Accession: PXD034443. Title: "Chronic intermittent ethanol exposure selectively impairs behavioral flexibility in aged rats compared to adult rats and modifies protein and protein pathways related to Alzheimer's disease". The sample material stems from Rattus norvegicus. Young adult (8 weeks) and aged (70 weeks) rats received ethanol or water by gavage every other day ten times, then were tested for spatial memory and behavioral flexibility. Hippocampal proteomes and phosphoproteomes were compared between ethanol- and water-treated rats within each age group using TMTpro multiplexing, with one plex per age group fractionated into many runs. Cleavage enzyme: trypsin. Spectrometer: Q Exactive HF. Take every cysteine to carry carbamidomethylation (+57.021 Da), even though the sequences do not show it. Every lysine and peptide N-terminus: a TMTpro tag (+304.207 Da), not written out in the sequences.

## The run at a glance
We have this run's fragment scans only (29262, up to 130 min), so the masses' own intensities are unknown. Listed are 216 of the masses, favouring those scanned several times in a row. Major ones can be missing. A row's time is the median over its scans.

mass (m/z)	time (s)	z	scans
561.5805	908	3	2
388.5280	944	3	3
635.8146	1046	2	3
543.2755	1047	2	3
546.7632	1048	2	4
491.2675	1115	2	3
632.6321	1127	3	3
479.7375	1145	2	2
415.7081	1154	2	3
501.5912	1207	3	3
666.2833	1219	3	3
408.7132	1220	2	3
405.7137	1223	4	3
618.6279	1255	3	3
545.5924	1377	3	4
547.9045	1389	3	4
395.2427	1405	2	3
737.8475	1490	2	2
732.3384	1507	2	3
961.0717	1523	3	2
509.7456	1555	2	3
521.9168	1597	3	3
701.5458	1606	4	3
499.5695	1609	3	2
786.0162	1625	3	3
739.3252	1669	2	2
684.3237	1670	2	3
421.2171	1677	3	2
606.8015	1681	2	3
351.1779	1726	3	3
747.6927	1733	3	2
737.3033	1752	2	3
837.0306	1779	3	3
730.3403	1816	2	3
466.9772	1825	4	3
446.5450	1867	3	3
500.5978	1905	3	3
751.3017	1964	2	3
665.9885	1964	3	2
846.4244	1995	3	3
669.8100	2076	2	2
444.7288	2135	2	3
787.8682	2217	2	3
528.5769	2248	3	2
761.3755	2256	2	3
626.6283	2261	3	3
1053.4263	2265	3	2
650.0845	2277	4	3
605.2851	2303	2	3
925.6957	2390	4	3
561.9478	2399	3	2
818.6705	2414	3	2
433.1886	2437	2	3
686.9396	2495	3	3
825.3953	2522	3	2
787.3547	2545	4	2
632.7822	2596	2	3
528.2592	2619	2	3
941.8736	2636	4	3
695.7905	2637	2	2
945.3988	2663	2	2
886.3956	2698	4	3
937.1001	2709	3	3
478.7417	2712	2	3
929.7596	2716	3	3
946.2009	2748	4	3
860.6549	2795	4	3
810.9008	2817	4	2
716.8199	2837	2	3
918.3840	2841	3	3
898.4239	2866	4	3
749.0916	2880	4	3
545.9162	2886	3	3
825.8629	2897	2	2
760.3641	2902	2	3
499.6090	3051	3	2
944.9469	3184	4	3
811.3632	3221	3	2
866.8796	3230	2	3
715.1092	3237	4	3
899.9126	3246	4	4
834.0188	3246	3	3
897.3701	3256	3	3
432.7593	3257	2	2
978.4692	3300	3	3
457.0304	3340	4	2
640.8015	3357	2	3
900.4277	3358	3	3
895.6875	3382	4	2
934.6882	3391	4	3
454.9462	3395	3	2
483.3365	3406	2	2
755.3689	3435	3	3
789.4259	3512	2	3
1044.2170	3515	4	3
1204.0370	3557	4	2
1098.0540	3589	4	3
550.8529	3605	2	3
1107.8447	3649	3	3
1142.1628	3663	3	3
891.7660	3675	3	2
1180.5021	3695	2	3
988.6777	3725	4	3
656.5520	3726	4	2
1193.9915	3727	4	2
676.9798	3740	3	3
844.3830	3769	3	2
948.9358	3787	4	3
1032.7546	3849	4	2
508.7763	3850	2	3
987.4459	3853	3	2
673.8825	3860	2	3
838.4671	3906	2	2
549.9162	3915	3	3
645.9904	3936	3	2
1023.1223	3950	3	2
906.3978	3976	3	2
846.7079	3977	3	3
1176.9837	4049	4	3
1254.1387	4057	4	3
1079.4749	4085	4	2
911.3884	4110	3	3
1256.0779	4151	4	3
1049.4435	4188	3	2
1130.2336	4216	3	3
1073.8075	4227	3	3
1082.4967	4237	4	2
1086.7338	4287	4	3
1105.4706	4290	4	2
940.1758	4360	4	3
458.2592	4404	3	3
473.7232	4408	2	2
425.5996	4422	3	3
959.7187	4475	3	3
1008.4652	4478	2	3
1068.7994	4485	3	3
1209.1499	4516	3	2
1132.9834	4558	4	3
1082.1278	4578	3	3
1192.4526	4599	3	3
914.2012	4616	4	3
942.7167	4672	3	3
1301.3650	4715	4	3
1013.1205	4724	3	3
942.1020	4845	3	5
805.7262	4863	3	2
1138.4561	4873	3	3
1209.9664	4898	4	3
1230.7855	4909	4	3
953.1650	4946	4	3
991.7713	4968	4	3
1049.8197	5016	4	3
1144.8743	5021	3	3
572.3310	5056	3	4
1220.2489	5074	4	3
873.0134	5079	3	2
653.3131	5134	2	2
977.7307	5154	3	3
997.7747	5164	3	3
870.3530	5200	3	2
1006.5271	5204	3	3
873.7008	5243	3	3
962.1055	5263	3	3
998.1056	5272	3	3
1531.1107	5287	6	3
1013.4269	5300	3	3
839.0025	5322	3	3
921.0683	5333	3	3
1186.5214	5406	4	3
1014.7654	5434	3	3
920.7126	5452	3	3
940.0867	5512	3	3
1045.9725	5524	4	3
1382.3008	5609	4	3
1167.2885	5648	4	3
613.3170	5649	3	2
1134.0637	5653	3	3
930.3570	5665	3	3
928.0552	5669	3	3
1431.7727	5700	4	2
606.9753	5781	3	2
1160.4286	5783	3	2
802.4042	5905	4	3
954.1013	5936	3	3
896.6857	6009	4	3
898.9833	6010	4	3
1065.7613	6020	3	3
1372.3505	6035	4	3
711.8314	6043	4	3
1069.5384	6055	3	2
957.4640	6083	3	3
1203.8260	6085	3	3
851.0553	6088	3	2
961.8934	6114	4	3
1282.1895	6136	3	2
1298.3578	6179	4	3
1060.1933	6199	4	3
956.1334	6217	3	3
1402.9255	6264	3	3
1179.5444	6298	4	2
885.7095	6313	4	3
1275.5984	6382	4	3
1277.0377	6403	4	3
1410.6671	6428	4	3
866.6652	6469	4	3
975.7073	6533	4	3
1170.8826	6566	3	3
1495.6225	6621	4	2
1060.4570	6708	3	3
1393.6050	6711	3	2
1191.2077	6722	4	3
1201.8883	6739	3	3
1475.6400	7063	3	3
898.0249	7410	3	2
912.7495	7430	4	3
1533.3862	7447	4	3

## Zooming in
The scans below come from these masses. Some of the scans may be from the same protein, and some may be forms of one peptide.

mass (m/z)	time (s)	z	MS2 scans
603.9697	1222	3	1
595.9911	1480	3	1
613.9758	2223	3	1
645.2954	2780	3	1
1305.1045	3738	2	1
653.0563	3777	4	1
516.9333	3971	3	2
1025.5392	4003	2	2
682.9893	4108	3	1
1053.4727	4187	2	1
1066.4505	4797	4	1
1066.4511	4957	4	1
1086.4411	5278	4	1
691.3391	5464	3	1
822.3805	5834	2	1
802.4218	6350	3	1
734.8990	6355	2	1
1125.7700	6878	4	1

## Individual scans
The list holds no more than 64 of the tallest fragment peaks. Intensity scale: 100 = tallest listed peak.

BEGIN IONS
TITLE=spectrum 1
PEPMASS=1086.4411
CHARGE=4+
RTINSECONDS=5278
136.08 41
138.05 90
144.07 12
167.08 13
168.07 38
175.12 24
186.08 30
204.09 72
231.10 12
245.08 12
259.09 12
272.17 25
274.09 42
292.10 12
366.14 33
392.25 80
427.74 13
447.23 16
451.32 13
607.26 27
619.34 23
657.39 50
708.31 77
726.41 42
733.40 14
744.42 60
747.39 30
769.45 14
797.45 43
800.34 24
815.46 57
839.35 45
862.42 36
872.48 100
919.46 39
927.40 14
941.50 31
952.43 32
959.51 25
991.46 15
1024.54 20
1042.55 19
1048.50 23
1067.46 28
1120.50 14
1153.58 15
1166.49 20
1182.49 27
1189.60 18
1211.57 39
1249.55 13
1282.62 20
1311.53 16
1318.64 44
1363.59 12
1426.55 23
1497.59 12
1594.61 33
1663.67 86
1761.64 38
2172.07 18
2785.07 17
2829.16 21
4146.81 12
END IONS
Ion assignments: 175.12 [y1+], 231.10 [TE internal], 245.08 [DE internal], 259.09 [EE internal], 392.25 [b1+], 447.23 [y4+], 607.26 [y5+], 657.39 [b4+], 708.31 [y6+], 726.41 [b5-H2O+], 744.42 [b5+], 797.45 [b6-H2O+], 815.46 [b6+], 839.35 [y7+], 872.48 [b7+], 941.50 [b8-H2O+], 952.43 [y8+], 959.51 [b8+], 1042.55 [b9-H2O+], 1067.46 [y9+], 1182.49 [y10+], 1189.60 [b10+], 1311.53 [y11+], 1318.64 [b11+], 1426.55 [y12+], 1497.59 [y13+], 1663.67 [y15-H3PO4+], 1761.64 [y15+]
Top hit: SPPASAGSTEEPTGSGEAAEAS[Phospho]PEPS[Phospho]ADEDDLMTCSNAR
Posterior probability: 70%
Runners-up: SPPASAGSTEEPTGS[Phospho]GEAAEASPEPS[Phospho]ADEDDLMTCSNAR, probability 20%; SPPASAGSTEEPT[Phospho]GSGEAAEASPEPS[Phospho]ADEDDLMTCSNAR, probability 10%
The site of the modification is ambiguous.

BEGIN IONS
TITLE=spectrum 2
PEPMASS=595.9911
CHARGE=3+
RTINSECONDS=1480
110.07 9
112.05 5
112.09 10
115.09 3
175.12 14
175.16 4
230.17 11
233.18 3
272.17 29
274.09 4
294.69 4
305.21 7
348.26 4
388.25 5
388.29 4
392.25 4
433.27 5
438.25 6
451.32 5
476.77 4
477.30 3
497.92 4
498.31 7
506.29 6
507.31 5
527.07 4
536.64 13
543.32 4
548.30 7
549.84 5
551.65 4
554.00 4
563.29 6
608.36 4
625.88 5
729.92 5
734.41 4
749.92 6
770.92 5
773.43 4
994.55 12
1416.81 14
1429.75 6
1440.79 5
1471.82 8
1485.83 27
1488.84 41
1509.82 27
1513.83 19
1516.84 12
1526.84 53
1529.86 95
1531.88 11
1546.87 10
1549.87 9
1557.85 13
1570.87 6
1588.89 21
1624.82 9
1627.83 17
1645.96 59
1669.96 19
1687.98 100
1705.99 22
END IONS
Ion assignments: 112.09 [imm. R-NH3], 175.12 [y1+], 272.17 [y2+], 305.21 [intact tag], 433.27 [b1+], 438.25 [y4-H3PO4+], 548.30 [b2+], 625.88 [b5++], 1416.81 [b7-H3PO4+]
Top hit: QDNKRPS[Phospho]PR
Posterior probability: 70%

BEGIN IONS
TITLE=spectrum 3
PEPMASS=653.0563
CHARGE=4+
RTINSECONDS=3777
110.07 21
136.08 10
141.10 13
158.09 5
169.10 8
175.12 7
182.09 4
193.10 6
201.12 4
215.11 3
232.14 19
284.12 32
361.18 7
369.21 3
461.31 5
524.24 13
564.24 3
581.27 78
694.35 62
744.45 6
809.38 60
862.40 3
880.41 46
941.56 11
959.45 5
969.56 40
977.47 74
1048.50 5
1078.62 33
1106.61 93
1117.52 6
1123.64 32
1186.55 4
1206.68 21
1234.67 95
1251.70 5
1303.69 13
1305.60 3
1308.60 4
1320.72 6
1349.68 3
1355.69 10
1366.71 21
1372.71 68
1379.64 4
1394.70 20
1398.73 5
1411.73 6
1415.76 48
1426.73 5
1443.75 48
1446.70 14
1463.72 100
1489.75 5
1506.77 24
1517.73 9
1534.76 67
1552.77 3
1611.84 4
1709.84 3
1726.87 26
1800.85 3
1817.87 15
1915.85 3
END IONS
Ion assignments: 110.07 [imm. H], 136.08 [imm. Y], 141.10 [AP-CO internal], 158.09 [y1-NH3+], 169.10 [AP internal], 175.12 [y1+], 215.11 [y2-NH3+], 232.14 [y2+], 284.12 [PAD internal], 361.18 [y3+], 461.31 [b1+], 524.24 [y4+], 564.24 [y5-NH3+], 581.27 [y5+], 694.35 [y6+], 744.45 [b3+], 809.38 [y7+], 862.40 [y8-H2O+], 880.41 [y8+], 941.56 [a5+], 959.45 [y9-H2O+], 969.56 [b5+], 977.47 [y9+], 1048.50 [y10+], 1078.62 [a6+], 1106.61 [b6+], 1117.52 [y11-H3PO4+], 1206.68 [a7+], 1234.67 [b7+], 1366.71 [a8+], 1394.70 [b8+], 1463.72 [b9-H3PO4+], 1534.76 [b10-H3PO4+], 1817.87 [b13-H3PO4+], 1915.85 [b13+]
Top hit: RPWPQHQCS[Phospho]APADLGYEGR
Posterior probability: 99%

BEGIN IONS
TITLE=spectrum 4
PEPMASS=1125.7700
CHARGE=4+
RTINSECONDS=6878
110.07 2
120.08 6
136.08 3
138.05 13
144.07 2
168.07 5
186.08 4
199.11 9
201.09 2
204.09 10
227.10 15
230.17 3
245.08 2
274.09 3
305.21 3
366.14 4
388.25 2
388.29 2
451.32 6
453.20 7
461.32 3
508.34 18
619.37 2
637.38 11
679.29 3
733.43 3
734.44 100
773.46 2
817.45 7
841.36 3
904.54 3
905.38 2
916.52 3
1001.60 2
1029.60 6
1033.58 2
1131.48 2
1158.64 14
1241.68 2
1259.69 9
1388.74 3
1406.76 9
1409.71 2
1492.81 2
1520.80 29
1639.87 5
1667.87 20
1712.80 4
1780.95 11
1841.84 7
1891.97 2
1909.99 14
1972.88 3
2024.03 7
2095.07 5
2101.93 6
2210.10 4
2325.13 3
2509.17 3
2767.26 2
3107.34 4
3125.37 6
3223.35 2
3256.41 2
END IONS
Ion assignments: 120.08 [imm. F], 199.11 [PE-CO internal], 227.10 [PE internal], 245.08 [DE internal], 305.21 [intact tag], 451.32 [y1+], 461.32 [b1+], 508.34 [y2+], 619.37 [y3-H2O+], 637.38 [y3+], 734.44 [y4+], 817.45 [b5+], 904.54 [y6+], 916.52 [b6+], 1001.60 [a7+], 1029.60 [b7+], 1033.58 [y7+], 1158.64 [b8+], 1241.68 [b9-H2O+], 1259.69 [b9+], 1388.74 [b10-H2O+], 1406.76 [b10+], 1492.81 [a11+], 1520.80 [b11+], 1639.87 [a12+], 1667.87 [b12+], 1780.95 [b13+], 1891.97 [b14-H2O+], 1909.99 [b14+], 2024.03 [b15+], 2095.07 [b16+], 2210.10 [b17+], 2325.13 [b18+], 2509.17 [b20-H3PO4+], 2767.26 [b22-H3PO4+], 3125.37 [b25-H3PO4+], 3223.35 [b25+], 3256.41 [b26-H3PO4+]
Top hit: RPSGDVLETFNFLENADDS[Phospho]DEEENDMIEGIPEGK
Posterior probability: 99%

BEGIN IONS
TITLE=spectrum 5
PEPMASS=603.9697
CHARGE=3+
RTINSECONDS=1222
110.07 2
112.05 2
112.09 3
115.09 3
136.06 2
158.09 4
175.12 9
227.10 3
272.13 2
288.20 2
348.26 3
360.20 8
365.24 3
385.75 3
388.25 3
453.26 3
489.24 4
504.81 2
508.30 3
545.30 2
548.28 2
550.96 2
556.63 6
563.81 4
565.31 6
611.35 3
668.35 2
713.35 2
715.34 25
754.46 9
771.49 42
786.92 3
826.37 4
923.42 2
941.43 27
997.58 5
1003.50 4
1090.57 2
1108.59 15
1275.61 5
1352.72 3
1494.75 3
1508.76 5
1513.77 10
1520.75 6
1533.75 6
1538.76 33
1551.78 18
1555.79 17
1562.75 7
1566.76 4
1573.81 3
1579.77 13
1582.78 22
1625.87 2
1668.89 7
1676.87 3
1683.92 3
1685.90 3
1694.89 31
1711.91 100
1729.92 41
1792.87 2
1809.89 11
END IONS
Ion assignments: 112.09 [imm. R-NH3], 158.09 [y1-NH3+], 175.12 [y1+], 272.13 [y3-NH3+], 360.20 [y4+], 489.24 [y5+], 548.28 [b6++], 715.34 [y7+], 771.49 [b4-H3PO4+], 826.37 [y8-H2O+], 923.42 [y9-H2O+], 941.43 [y9+], 997.58 [b6-H3PO4+], 1352.72 [b9-H3PO4+], 1809.89 [prec+]
Top hit: RRAT[Phospho]PEPEEAGGR
Posterior probability: 90%

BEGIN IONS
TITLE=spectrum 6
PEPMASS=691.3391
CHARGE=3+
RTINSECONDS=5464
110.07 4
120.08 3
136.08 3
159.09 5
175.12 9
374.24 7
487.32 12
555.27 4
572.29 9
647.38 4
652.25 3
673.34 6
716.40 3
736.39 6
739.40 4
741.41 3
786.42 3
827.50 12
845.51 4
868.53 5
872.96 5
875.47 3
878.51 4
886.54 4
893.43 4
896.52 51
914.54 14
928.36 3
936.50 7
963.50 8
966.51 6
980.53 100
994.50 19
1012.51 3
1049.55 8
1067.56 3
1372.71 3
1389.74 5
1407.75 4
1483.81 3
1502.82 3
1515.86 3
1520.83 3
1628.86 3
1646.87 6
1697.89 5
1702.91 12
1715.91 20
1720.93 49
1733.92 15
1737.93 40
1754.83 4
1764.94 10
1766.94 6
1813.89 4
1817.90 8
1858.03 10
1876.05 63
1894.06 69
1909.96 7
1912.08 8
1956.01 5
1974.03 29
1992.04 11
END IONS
Ion assignments: 159.09 [imm. W], 175.12 [y1+], 487.32 [b2-H3PO4+], 555.27 [y4-NH3+], 572.29 [y4+], 673.34 [y5+], 786.42 [y6+], 827.50 [b5-H3PO4+], 963.50 [y8-NH3+], 980.53 [y8+], 994.50 [b6-H3PO4+], 1049.55 [y9-H3PO4+], 1389.74 [y12-H3PO4+], 1502.82 [y13-H3PO4+]
Top hit: S[Phospho]LPSRS[Phospho]PPITPNWR
Posterior probability: 90%
Runners-up: S[Phospho]LPS[Phospho]RSPPITPNWR, probability 10%
The site of the modification is ambiguous.

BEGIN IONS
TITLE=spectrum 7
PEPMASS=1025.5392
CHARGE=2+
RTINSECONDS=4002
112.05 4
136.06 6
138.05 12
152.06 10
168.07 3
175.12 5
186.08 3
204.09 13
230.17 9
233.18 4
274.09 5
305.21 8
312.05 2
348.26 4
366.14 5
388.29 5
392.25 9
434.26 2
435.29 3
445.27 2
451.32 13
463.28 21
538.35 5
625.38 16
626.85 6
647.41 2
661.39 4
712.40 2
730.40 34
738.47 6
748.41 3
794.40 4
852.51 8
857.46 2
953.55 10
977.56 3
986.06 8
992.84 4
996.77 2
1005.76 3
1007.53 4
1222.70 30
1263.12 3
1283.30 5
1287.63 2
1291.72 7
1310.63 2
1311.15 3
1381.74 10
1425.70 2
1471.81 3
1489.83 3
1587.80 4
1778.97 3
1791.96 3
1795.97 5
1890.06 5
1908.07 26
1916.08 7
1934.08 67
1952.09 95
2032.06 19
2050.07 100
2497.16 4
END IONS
Ion assignments: 305.21 [intact tag], 392.25 [b1+], 435.29 [a2+], 445.27 [b2-H2O+], 451.32 [y1+], 463.28 [b2+], 538.35 [y2+], 625.38 [y3+], 661.39 [b4+], 730.40 [b5-H3PO4+], 738.47 [y4+], 794.40 [y12++], 852.51 [y5+], 953.55 [y6+], 1222.70 [y9+], 1291.72 [y10-H3PO4+], 1425.70 [b11+], 1489.83 [y12-H3PO4+], 1587.80 [y12+], 2050.07 [prec+]
Top hit: SAPTS[Phospho]PTATNISSK
Posterior probability: 98%

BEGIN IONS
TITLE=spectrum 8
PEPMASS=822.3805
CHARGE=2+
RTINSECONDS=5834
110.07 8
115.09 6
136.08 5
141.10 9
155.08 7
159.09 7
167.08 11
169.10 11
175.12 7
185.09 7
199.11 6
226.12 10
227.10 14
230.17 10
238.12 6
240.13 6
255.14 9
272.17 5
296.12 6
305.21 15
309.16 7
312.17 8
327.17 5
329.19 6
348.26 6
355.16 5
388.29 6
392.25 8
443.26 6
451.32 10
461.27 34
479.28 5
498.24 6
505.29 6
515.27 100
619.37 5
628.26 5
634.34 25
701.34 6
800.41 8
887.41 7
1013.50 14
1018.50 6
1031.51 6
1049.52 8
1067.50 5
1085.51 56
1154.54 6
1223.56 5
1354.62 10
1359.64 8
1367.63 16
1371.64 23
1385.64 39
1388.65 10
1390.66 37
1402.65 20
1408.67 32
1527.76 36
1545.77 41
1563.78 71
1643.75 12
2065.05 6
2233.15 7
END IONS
Ion assignments: 159.09 [imm. W], 175.12 [y1+], 255.14 [y2-NH3+], 272.17 [y2+], 305.21 [intact tag], 312.17 [y3-NH3+], 329.19 [y3+], 392.25 [b1+], 461.27 [b2-H3PO4+], 498.24 [y4-NH3+], 515.27 [y4+], 701.34 [y6+], 887.41 [y7+], 1031.51 [b7-H3PO4+], 1067.50 [y9-H2O+], 1085.51 [y9+], 1154.54 [y10-H3PO4+], 1643.75 [prec+]
Top hit: SS[Phospho]PTWADWGPR
Posterior probability: 95%

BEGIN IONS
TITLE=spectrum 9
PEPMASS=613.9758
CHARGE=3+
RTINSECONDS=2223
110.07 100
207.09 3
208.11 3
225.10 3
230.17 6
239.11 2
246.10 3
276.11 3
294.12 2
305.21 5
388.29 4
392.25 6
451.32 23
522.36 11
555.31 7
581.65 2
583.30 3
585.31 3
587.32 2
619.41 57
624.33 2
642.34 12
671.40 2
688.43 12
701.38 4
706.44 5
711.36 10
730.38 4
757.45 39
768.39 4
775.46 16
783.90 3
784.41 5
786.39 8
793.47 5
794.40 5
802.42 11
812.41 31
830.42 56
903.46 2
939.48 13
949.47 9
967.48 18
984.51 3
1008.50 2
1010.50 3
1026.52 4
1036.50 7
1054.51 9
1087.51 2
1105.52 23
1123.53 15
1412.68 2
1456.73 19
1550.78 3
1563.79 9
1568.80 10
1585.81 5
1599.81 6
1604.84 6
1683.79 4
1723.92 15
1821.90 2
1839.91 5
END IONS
Ion assignments: 110.07 [imm. H], 207.09 [HS-H2O internal], 225.10 [HS internal], 239.11 [TH internal], 305.21 [intact tag], 392.25 [b1+], 451.32 [y1+], 522.36 [y2+], 555.31 [b2+], 619.41 [y3+], 624.33 [b3-H2O+], 642.34 [b3+], 688.43 [y4-H3PO4+], 711.36 [b4-H2O+], 775.46 [y5-H3PO4+], 802.42 [a5+], 812.41 [b5-H2O+], 830.42 [b5+], 939.48 [a6+], 949.47 [b6-H2O+], 967.48 [b6+], 1010.50 [y6+], 1026.52 [a7+], 1036.50 [b7-H2O+], 1054.51 [b7+], 1123.53 [b8-H3PO4+], 1839.91 [prec+]
Top hit: SYSSTHSS[Phospho]PAK
Posterior probability: 95%

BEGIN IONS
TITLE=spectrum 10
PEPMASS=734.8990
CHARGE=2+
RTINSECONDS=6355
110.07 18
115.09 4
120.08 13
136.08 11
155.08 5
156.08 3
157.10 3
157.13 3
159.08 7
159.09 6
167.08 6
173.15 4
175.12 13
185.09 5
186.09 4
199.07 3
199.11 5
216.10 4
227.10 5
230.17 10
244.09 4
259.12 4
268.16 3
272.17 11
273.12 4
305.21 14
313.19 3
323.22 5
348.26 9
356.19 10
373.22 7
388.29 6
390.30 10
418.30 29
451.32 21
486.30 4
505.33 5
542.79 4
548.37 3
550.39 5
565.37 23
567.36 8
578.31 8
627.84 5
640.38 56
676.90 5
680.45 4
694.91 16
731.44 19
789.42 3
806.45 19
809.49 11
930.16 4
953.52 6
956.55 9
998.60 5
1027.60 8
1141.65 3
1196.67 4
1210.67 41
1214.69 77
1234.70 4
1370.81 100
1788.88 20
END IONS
Ion assignments: 120.08 [imm. F], 175.12 [y1+], 268.16 [PGL internal], 305.21 [intact tag], 356.19 [y3-NH3+], 373.22 [y3+], 390.30 [a1+], 418.30 [b1+], 486.30 [y4+], 565.37 [b2+], 640.38 [y6+], 731.44 [b4-H3PO4+], 806.45 [y8-H3PO4+], 953.52 [y9-H3PO4+], 998.60 [b7-H3PO4+]
Top hit: LFPS[Phospho]PGLPTR
Posterior probability: 99%

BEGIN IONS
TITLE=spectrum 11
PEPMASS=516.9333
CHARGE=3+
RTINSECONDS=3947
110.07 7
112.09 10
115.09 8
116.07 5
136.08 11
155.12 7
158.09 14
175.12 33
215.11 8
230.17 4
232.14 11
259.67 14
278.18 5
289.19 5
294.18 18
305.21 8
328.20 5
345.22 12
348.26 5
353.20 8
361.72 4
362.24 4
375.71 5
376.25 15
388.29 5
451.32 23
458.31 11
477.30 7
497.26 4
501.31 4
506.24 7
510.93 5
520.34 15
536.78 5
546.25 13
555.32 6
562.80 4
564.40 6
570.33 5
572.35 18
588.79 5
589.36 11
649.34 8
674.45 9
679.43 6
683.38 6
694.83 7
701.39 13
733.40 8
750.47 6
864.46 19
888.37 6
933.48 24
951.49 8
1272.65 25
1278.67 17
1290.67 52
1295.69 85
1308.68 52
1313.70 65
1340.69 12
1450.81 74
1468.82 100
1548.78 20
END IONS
Ion assignments: 112.09 [imm. R-NH3], 136.08 [imm. Y], 158.09 [y1-NH3+], 175.12 [y1+], 215.11 [y2-NH3+], 232.14 [y2+], 259.67 [b2++], 294.18 [b3-H3PO4++], 305.21 [intact tag], 328.20 [y3-NH3+], 345.22 [y3+], 362.24 [b1+], 375.71 [b4-H3PO4++], 458.31 [y4+], 497.26 [b6-H3PO4++], 501.31 [b2-NH3+], 510.93 [prec-H2O+++], 546.25 [b6++], 555.32 [y5-NH3+], 572.35 [y5+], 683.38 [y6-H2O+], 701.39 [y6+], 864.46 [y7+], 933.48 [y8-H3PO4+], 1548.78 [prec+]
Top hit: GRS[Phospho]YENLLGR
Posterior probability: 99%

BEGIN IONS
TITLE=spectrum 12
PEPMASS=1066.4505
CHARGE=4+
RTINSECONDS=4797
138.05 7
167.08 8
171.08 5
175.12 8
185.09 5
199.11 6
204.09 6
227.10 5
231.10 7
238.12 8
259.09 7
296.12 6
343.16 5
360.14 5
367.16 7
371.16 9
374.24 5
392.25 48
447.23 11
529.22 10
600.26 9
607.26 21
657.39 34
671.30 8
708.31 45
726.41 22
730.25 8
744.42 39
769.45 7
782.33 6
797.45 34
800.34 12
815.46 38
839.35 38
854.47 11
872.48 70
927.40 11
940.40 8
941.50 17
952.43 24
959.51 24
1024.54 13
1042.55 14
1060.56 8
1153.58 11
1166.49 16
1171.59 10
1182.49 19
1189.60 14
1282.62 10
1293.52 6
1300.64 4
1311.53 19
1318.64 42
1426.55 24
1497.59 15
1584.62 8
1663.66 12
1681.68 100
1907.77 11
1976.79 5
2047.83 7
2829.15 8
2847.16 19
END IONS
Ion assignments: 167.08 [PS-H2O internal], 175.12 [y1+], 185.09 [PS internal], 199.11 [PT internal], 227.10 [EP internal], 231.10 [TE internal], 259.09 [EE internal], 343.16 [PTGS internal], 360.14 [TEE internal], 371.16 [PSAD internal], 392.25 [b1+], 447.23 [y4+], 529.22 [PTGSGE internal], 607.26 [y5+], 657.39 [b4+], 708.31 [y6+], 726.41 [b5-H2O+], 744.42 [b5+], 797.45 [b6-H2O+], 815.46 [b6+], 839.35 [y7+], 854.47 [b7-H2O+], 872.48 [b7+], 941.50 [b8-H2O+], 952.43 [y8+], 959.51 [b8+], 1042.55 [b9-H2O+], 1060.56 [b9+], 1171.59 [b10-H2O+], 1182.49 [y10+], 1189.60 [b10+], 1293.52 [y11-H2O+], 1300.64 [b11-H2O+], 1311.53 [y11+], 1318.64 [b11+], 1426.55 [y12+], 1497.59 [y13+], 1584.62 [y14+], 1663.66 [y15-H2O+], 1681.68 [y15+], 1907.77 [y17+], 1976.79 [y18-H3PO4+], 2047.83 [y19-H3PO4+], 2847.16 [y28-H3PO4+]
Top hit: SPPASAGSTEEPTGSGEAAEAS[Phospho]PEPSADEDDLMTCSNAR
Posterior probability: 90%

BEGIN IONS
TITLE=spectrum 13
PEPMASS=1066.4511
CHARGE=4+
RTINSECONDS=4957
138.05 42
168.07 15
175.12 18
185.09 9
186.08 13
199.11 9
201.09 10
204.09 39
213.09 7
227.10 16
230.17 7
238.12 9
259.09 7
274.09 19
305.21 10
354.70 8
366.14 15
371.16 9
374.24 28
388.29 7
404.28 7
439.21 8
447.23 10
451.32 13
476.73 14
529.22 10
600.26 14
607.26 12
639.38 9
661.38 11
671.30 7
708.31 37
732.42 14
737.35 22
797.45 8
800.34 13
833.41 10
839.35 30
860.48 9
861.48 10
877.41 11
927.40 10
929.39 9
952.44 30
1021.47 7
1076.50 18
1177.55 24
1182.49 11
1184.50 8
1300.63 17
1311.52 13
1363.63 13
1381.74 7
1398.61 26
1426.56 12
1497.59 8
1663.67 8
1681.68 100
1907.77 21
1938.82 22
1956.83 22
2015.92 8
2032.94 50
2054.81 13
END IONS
The same precursor as scan 12, but 3 min later. A modification may sit on another residue here, which would move the fragments between the two sites. The peaks in common include that scan's y6+, y7+, y10+, y11+, y12+, y13+, y15+ and y17+.
Ion assignments: 175.12 [y1+], 185.09 [SP internal], 199.11 [PT internal], 201.09 [EA internal], 227.10 [EP internal], 259.09 [EE internal], 305.21 [intact tag], 371.16 [PSAD internal], 447.23 [y4+], 529.22 [PTGSGE internal], 607.26 [y5+], 639.38 [b4-H3PO4+], 708.31 [y6+], 737.35 [b4+], 797.45 [b6-H3PO4+], 839.35 [y7+], 877.41 [b6-H2O+], 952.44 [b7+], 1021.47 [b8-H2O+], 1182.49 [y10+], 1300.63 [b11-H3PO4+], 1311.52 [y11+], 1398.61 [b11+], 1426.56 [y12+], 1497.59 [y13+], 1663.67 [y15-H2O+], 1681.68 [y15+], 1907.77 [y17+]
Top hit: S[Phospho]PPASAGSTEEPTGSGEAAEASPEPSADEDDLMTCSNAR
Posterior probability: 90%

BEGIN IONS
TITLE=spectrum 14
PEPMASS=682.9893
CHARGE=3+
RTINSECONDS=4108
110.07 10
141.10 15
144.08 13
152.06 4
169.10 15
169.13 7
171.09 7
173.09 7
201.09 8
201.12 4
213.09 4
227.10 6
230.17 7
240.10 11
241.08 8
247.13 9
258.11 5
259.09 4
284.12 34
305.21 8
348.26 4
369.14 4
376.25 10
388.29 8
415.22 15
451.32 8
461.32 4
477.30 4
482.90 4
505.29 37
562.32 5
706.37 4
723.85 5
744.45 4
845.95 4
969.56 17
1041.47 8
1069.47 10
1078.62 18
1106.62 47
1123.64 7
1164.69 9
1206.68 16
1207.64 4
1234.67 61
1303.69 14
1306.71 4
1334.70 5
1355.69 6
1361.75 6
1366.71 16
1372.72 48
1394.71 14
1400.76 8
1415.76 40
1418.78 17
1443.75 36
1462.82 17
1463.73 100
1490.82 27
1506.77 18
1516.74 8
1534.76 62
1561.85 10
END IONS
Compared with scan 3, this peptide measures about 562.25 Da lighter. Shared peaks include scan 3's b1+, b3+, b5+, b6+, b7+ and b8+. Shifted by that mass: that scan's y7+ to 247.13 (y2+ here), y9+ to 415.22 (y4+ here).
Ion assignments: 110.07 [imm. H], 247.13 [y2+], 284.12 [PAD internal], 305.21 [intact tag], 415.22 [y4+], 461.32 [b1+], 744.45 [b3+], 969.56 [b5+], 1078.62 [a6+], 1106.62 [b6+], 1206.68 [a7+], 1234.67 [b7+], 1366.71 [a8+], 1394.71 [b8+], 1463.73 [b9-H3PO4+], 1534.76 [b10-H3PO4+]
Top hit: RPWPQHQCS[Phospho]APADL
Posterior probability: 99%

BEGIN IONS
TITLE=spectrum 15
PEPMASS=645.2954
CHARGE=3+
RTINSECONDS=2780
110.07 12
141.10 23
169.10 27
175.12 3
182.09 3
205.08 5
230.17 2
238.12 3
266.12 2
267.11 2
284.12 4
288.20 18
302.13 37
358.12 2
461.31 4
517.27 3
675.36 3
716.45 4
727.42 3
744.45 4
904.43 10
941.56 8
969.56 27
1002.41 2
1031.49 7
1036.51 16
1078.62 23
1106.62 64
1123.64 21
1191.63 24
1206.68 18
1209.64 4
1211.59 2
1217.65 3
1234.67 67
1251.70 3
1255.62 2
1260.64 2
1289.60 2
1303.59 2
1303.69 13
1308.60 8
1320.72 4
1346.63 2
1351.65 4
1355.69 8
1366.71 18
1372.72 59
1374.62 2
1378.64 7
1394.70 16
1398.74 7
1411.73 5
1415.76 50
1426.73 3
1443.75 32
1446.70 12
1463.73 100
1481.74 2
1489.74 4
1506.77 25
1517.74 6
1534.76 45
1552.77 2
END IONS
Relative to scan 14, the neutral mass is about 113.08 Da lighter. Recurring here: that scan's b1+, b3+, b5+, b6+, b7+ and b8+. Shifted by that mass: that scan's y4+ to 302.13 (y3+ here).
Ion assignments: 110.07 [imm. H], 141.10 [AP-CO internal], 169.10 [AP internal], 205.08 [y2+], 266.12 [QH internal], 284.12 [y3-H2O+], 302.13 [y3+], 461.31 [b1+], 716.45 [a3+], 727.42 [b3-NH3+], 744.45 [b3+], 941.56 [a5+], 969.56 [b5+], 1078.62 [a6+], 1106.62 [b6+], 1206.68 [a7+], 1217.65 [b7-NH3+], 1234.67 [b7+], 1366.71 [a8+], 1394.70 [b8+], 1463.73 [b9-H3PO4+], 1534.76 [b10-H3PO4+]
Top hit: RPWPQHQCS[Phospho]APAD
Posterior probability: 99%

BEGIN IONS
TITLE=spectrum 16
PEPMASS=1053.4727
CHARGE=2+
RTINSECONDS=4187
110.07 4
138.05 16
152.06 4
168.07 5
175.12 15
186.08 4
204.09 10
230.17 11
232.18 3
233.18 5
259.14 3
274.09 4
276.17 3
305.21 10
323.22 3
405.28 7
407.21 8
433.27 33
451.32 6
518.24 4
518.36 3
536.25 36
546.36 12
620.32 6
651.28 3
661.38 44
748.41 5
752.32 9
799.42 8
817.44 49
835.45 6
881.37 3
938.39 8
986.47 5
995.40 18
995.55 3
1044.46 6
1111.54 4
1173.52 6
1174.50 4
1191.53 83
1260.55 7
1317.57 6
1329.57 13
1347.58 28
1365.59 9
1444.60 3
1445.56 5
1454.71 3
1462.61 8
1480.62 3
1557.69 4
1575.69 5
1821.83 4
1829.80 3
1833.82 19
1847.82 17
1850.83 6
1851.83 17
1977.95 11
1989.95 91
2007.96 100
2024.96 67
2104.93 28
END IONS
Ion assignments: 175.12 [y1+], 259.14 [y2-NH3+], 276.17 [y2+], 305.21 [intact tag], 405.28 [a1+], 407.21 [y3+], 433.27 [b1+], 518.24 [y4-H2O+], 518.36 [a2+], 536.25 [y4+], 546.36 [b2+], 651.28 [y5+], 661.38 [b3+], 748.41 [b4+], 752.32 [y6+], 817.44 [b5-H3PO4+], 881.37 [y7+], 938.39 [y8+], 995.40 [y9+], 1044.46 [prec-H2O++], 1111.54 [b7+], 1173.52 [y11-H2O+], 1174.50 [y11-NH3+], 1191.53 [y11+], 1260.55 [y12-H3PO4+], 1347.58 [y13-H3PO4+], 1445.56 [y13+], 1462.61 [y14-H3PO4+], 1575.69 [y15-H3PO4+]
Top hit: QIDSS[Phospho]PVGGETDEMTR
Posterior probability: 99%

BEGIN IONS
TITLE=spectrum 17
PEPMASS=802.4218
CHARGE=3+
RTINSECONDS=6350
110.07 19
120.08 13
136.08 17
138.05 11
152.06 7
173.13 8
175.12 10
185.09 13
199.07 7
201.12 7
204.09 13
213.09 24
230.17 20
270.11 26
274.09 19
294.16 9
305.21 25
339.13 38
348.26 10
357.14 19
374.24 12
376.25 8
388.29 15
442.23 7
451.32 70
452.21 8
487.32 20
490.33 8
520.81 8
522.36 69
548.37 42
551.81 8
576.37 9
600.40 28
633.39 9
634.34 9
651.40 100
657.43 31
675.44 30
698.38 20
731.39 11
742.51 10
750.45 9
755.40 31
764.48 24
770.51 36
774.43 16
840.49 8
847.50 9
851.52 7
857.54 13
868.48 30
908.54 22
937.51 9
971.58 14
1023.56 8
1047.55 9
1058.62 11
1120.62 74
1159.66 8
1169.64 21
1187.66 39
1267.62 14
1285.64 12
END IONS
Ion assignments: 173.13 [LS-CO internal], 201.12 [LS internal], 305.21 [intact tag], 374.24 [y4-NH3++], 451.32 [y1+], 487.32 [b2-H3PO4+], 522.36 [y2+], 551.81 [y8-NH3++], 600.40 [b3-H3PO4+], 633.39 [y3-H2O+], 651.40 [y3+], 657.43 [b4-H3PO4+], 698.38 [b3+], 755.40 [b4+], 764.48 [y4+], 770.51 [b5-H3PO4+], 840.49 [a5+], 851.52 [y5+], 857.54 [b6-H3PO4+], 868.48 [b5+], 908.54 [y6+], 937.51 [b6-H2O+], 971.58 [b7-H3PO4+], 1058.62 [b8-H3PO4+], 1187.66 [b9-H3PO4+], 1267.62 [b9-H2O+], 1285.64 [b9+]
Top hit: S[Phospho]LLGLSNSEPNGSIEAK at M+1
Posterior probability: 99%

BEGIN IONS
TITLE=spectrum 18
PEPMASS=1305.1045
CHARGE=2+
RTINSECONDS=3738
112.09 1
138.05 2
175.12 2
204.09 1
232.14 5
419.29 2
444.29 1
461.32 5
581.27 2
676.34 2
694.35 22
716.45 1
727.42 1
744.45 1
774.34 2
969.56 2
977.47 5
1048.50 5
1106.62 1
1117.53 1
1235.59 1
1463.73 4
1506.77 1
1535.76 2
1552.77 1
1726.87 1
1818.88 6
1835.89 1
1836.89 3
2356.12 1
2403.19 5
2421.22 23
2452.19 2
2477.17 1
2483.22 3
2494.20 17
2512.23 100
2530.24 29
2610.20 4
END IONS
Same neutral mass as scan 3, in a different charge state. The peaks in common include scan 3's b5+, b6+, y1+, y2+, y5+, y6+, y9+ and y10+.
Ion assignments: 112.09 [imm. R-NH3], 175.12 [y1+], 232.14 [y2+], 461.32 [b1+], 581.27 [y5+], 676.34 [y6-H2O+], 694.35 [y6+], 716.45 [a3+], 727.42 [b3-NH3+], 744.45 [b3+], 969.56 [b5+], 977.47 [y9+], 1048.50 [y10+], 1106.62 [b6+], 1117.53 [y11-H3PO4+], 1463.73 [b9-H3PO4+]
Top hit: RPWPQHQCS[Phospho]APADLGYEGR
Posterior probability: 99%

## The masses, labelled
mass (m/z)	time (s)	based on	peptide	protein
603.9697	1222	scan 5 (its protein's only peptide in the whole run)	RRAT[Phospho]PEPEEAGGR	Zbtb47 (rests on one peptide)
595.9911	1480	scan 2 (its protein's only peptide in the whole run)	QDNKRPS[Phospho]PR (uncertain)	Dcaf1, if the peptide is right (rests on one peptide)
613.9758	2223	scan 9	SYSSTHSS[Phospho]PAK	Peak1
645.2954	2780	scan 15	RPWPQHQCS[Phospho]APAD	Ppm1e
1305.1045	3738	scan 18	RPWPQHQCS[Phospho]APADLGYEGR	Ppm1e
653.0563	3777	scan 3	RPWPQHQCS[Phospho]APADLGYEGR	Ppm1e
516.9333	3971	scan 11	GRS[Phospho]YENLLGR	Ajm1
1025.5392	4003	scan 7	SAPTS[Phospho]PTATNISSK	Peak1
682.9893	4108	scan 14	RPWPQHQCS[Phospho]APADL	Ppm1e
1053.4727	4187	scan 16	QIDSS[Phospho]PVGGETDEMTR	Sec16a
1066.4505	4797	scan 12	SPPASAGSTEEPTGSGEAAEAS[Phospho]PEPSADEDDLMTCSNAR	Ajm1
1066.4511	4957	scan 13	S[Phospho]PPASAGSTEEPTGSGEAAEASPEPSADEDDLMTCSNAR	Ajm1
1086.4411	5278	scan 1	SPPASAGSTEEPTGSGEAAEAS[Phospho]PEPS[Phospho]ADEDDLMTCSNAR (site uncertain)	Ajm1
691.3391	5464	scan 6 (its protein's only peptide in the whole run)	S[Phospho]LPSRS[Phospho]PPITPNWR (site uncertain)	Ptpn3 (rests on one peptide)
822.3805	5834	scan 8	SS[Phospho]PTWADWGPR	Ajm1
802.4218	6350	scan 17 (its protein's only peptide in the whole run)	S[Phospho]LLGLSNSEPNGSIEAK at M+1	Strn3 (rests on one peptide)
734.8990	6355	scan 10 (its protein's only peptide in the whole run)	LFPS[Phospho]PGLPTR	Pnpla6 (rests on one peptide)
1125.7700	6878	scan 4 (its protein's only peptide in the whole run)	RPSGDVLETFNFLENADDS[Phospho]DEEENDMIEGIPEGK	Strn3 (rests on one peptide)

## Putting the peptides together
- Scans 1, 8, 11, 12 and 13: 3 peptides of Apical junction component 1 homolog (Ajm1, D3ZTF0). These scans cover residues 397-407, 466-475 and 631-669 of its 974 residues.
- Scans 3, 14, 15 and 18: 3 peptides of Protein phosphatase 1E (Ppm1e, Q80Z30). These scans cover residues 524-542 of its 750 residues.
- Scans 4 and 17: 2 peptides of Striatin-3 (Strn3, P58405). These scans cover residues 200-216 and 237-270 of its 794 residues.
- Scans 7 and 9: 2 peptides of Inactive tyrosine-protein kinase PEAK1 (Peak1, D4A563). These scans cover residues 564-577 and 719-729 of its 1733 residues.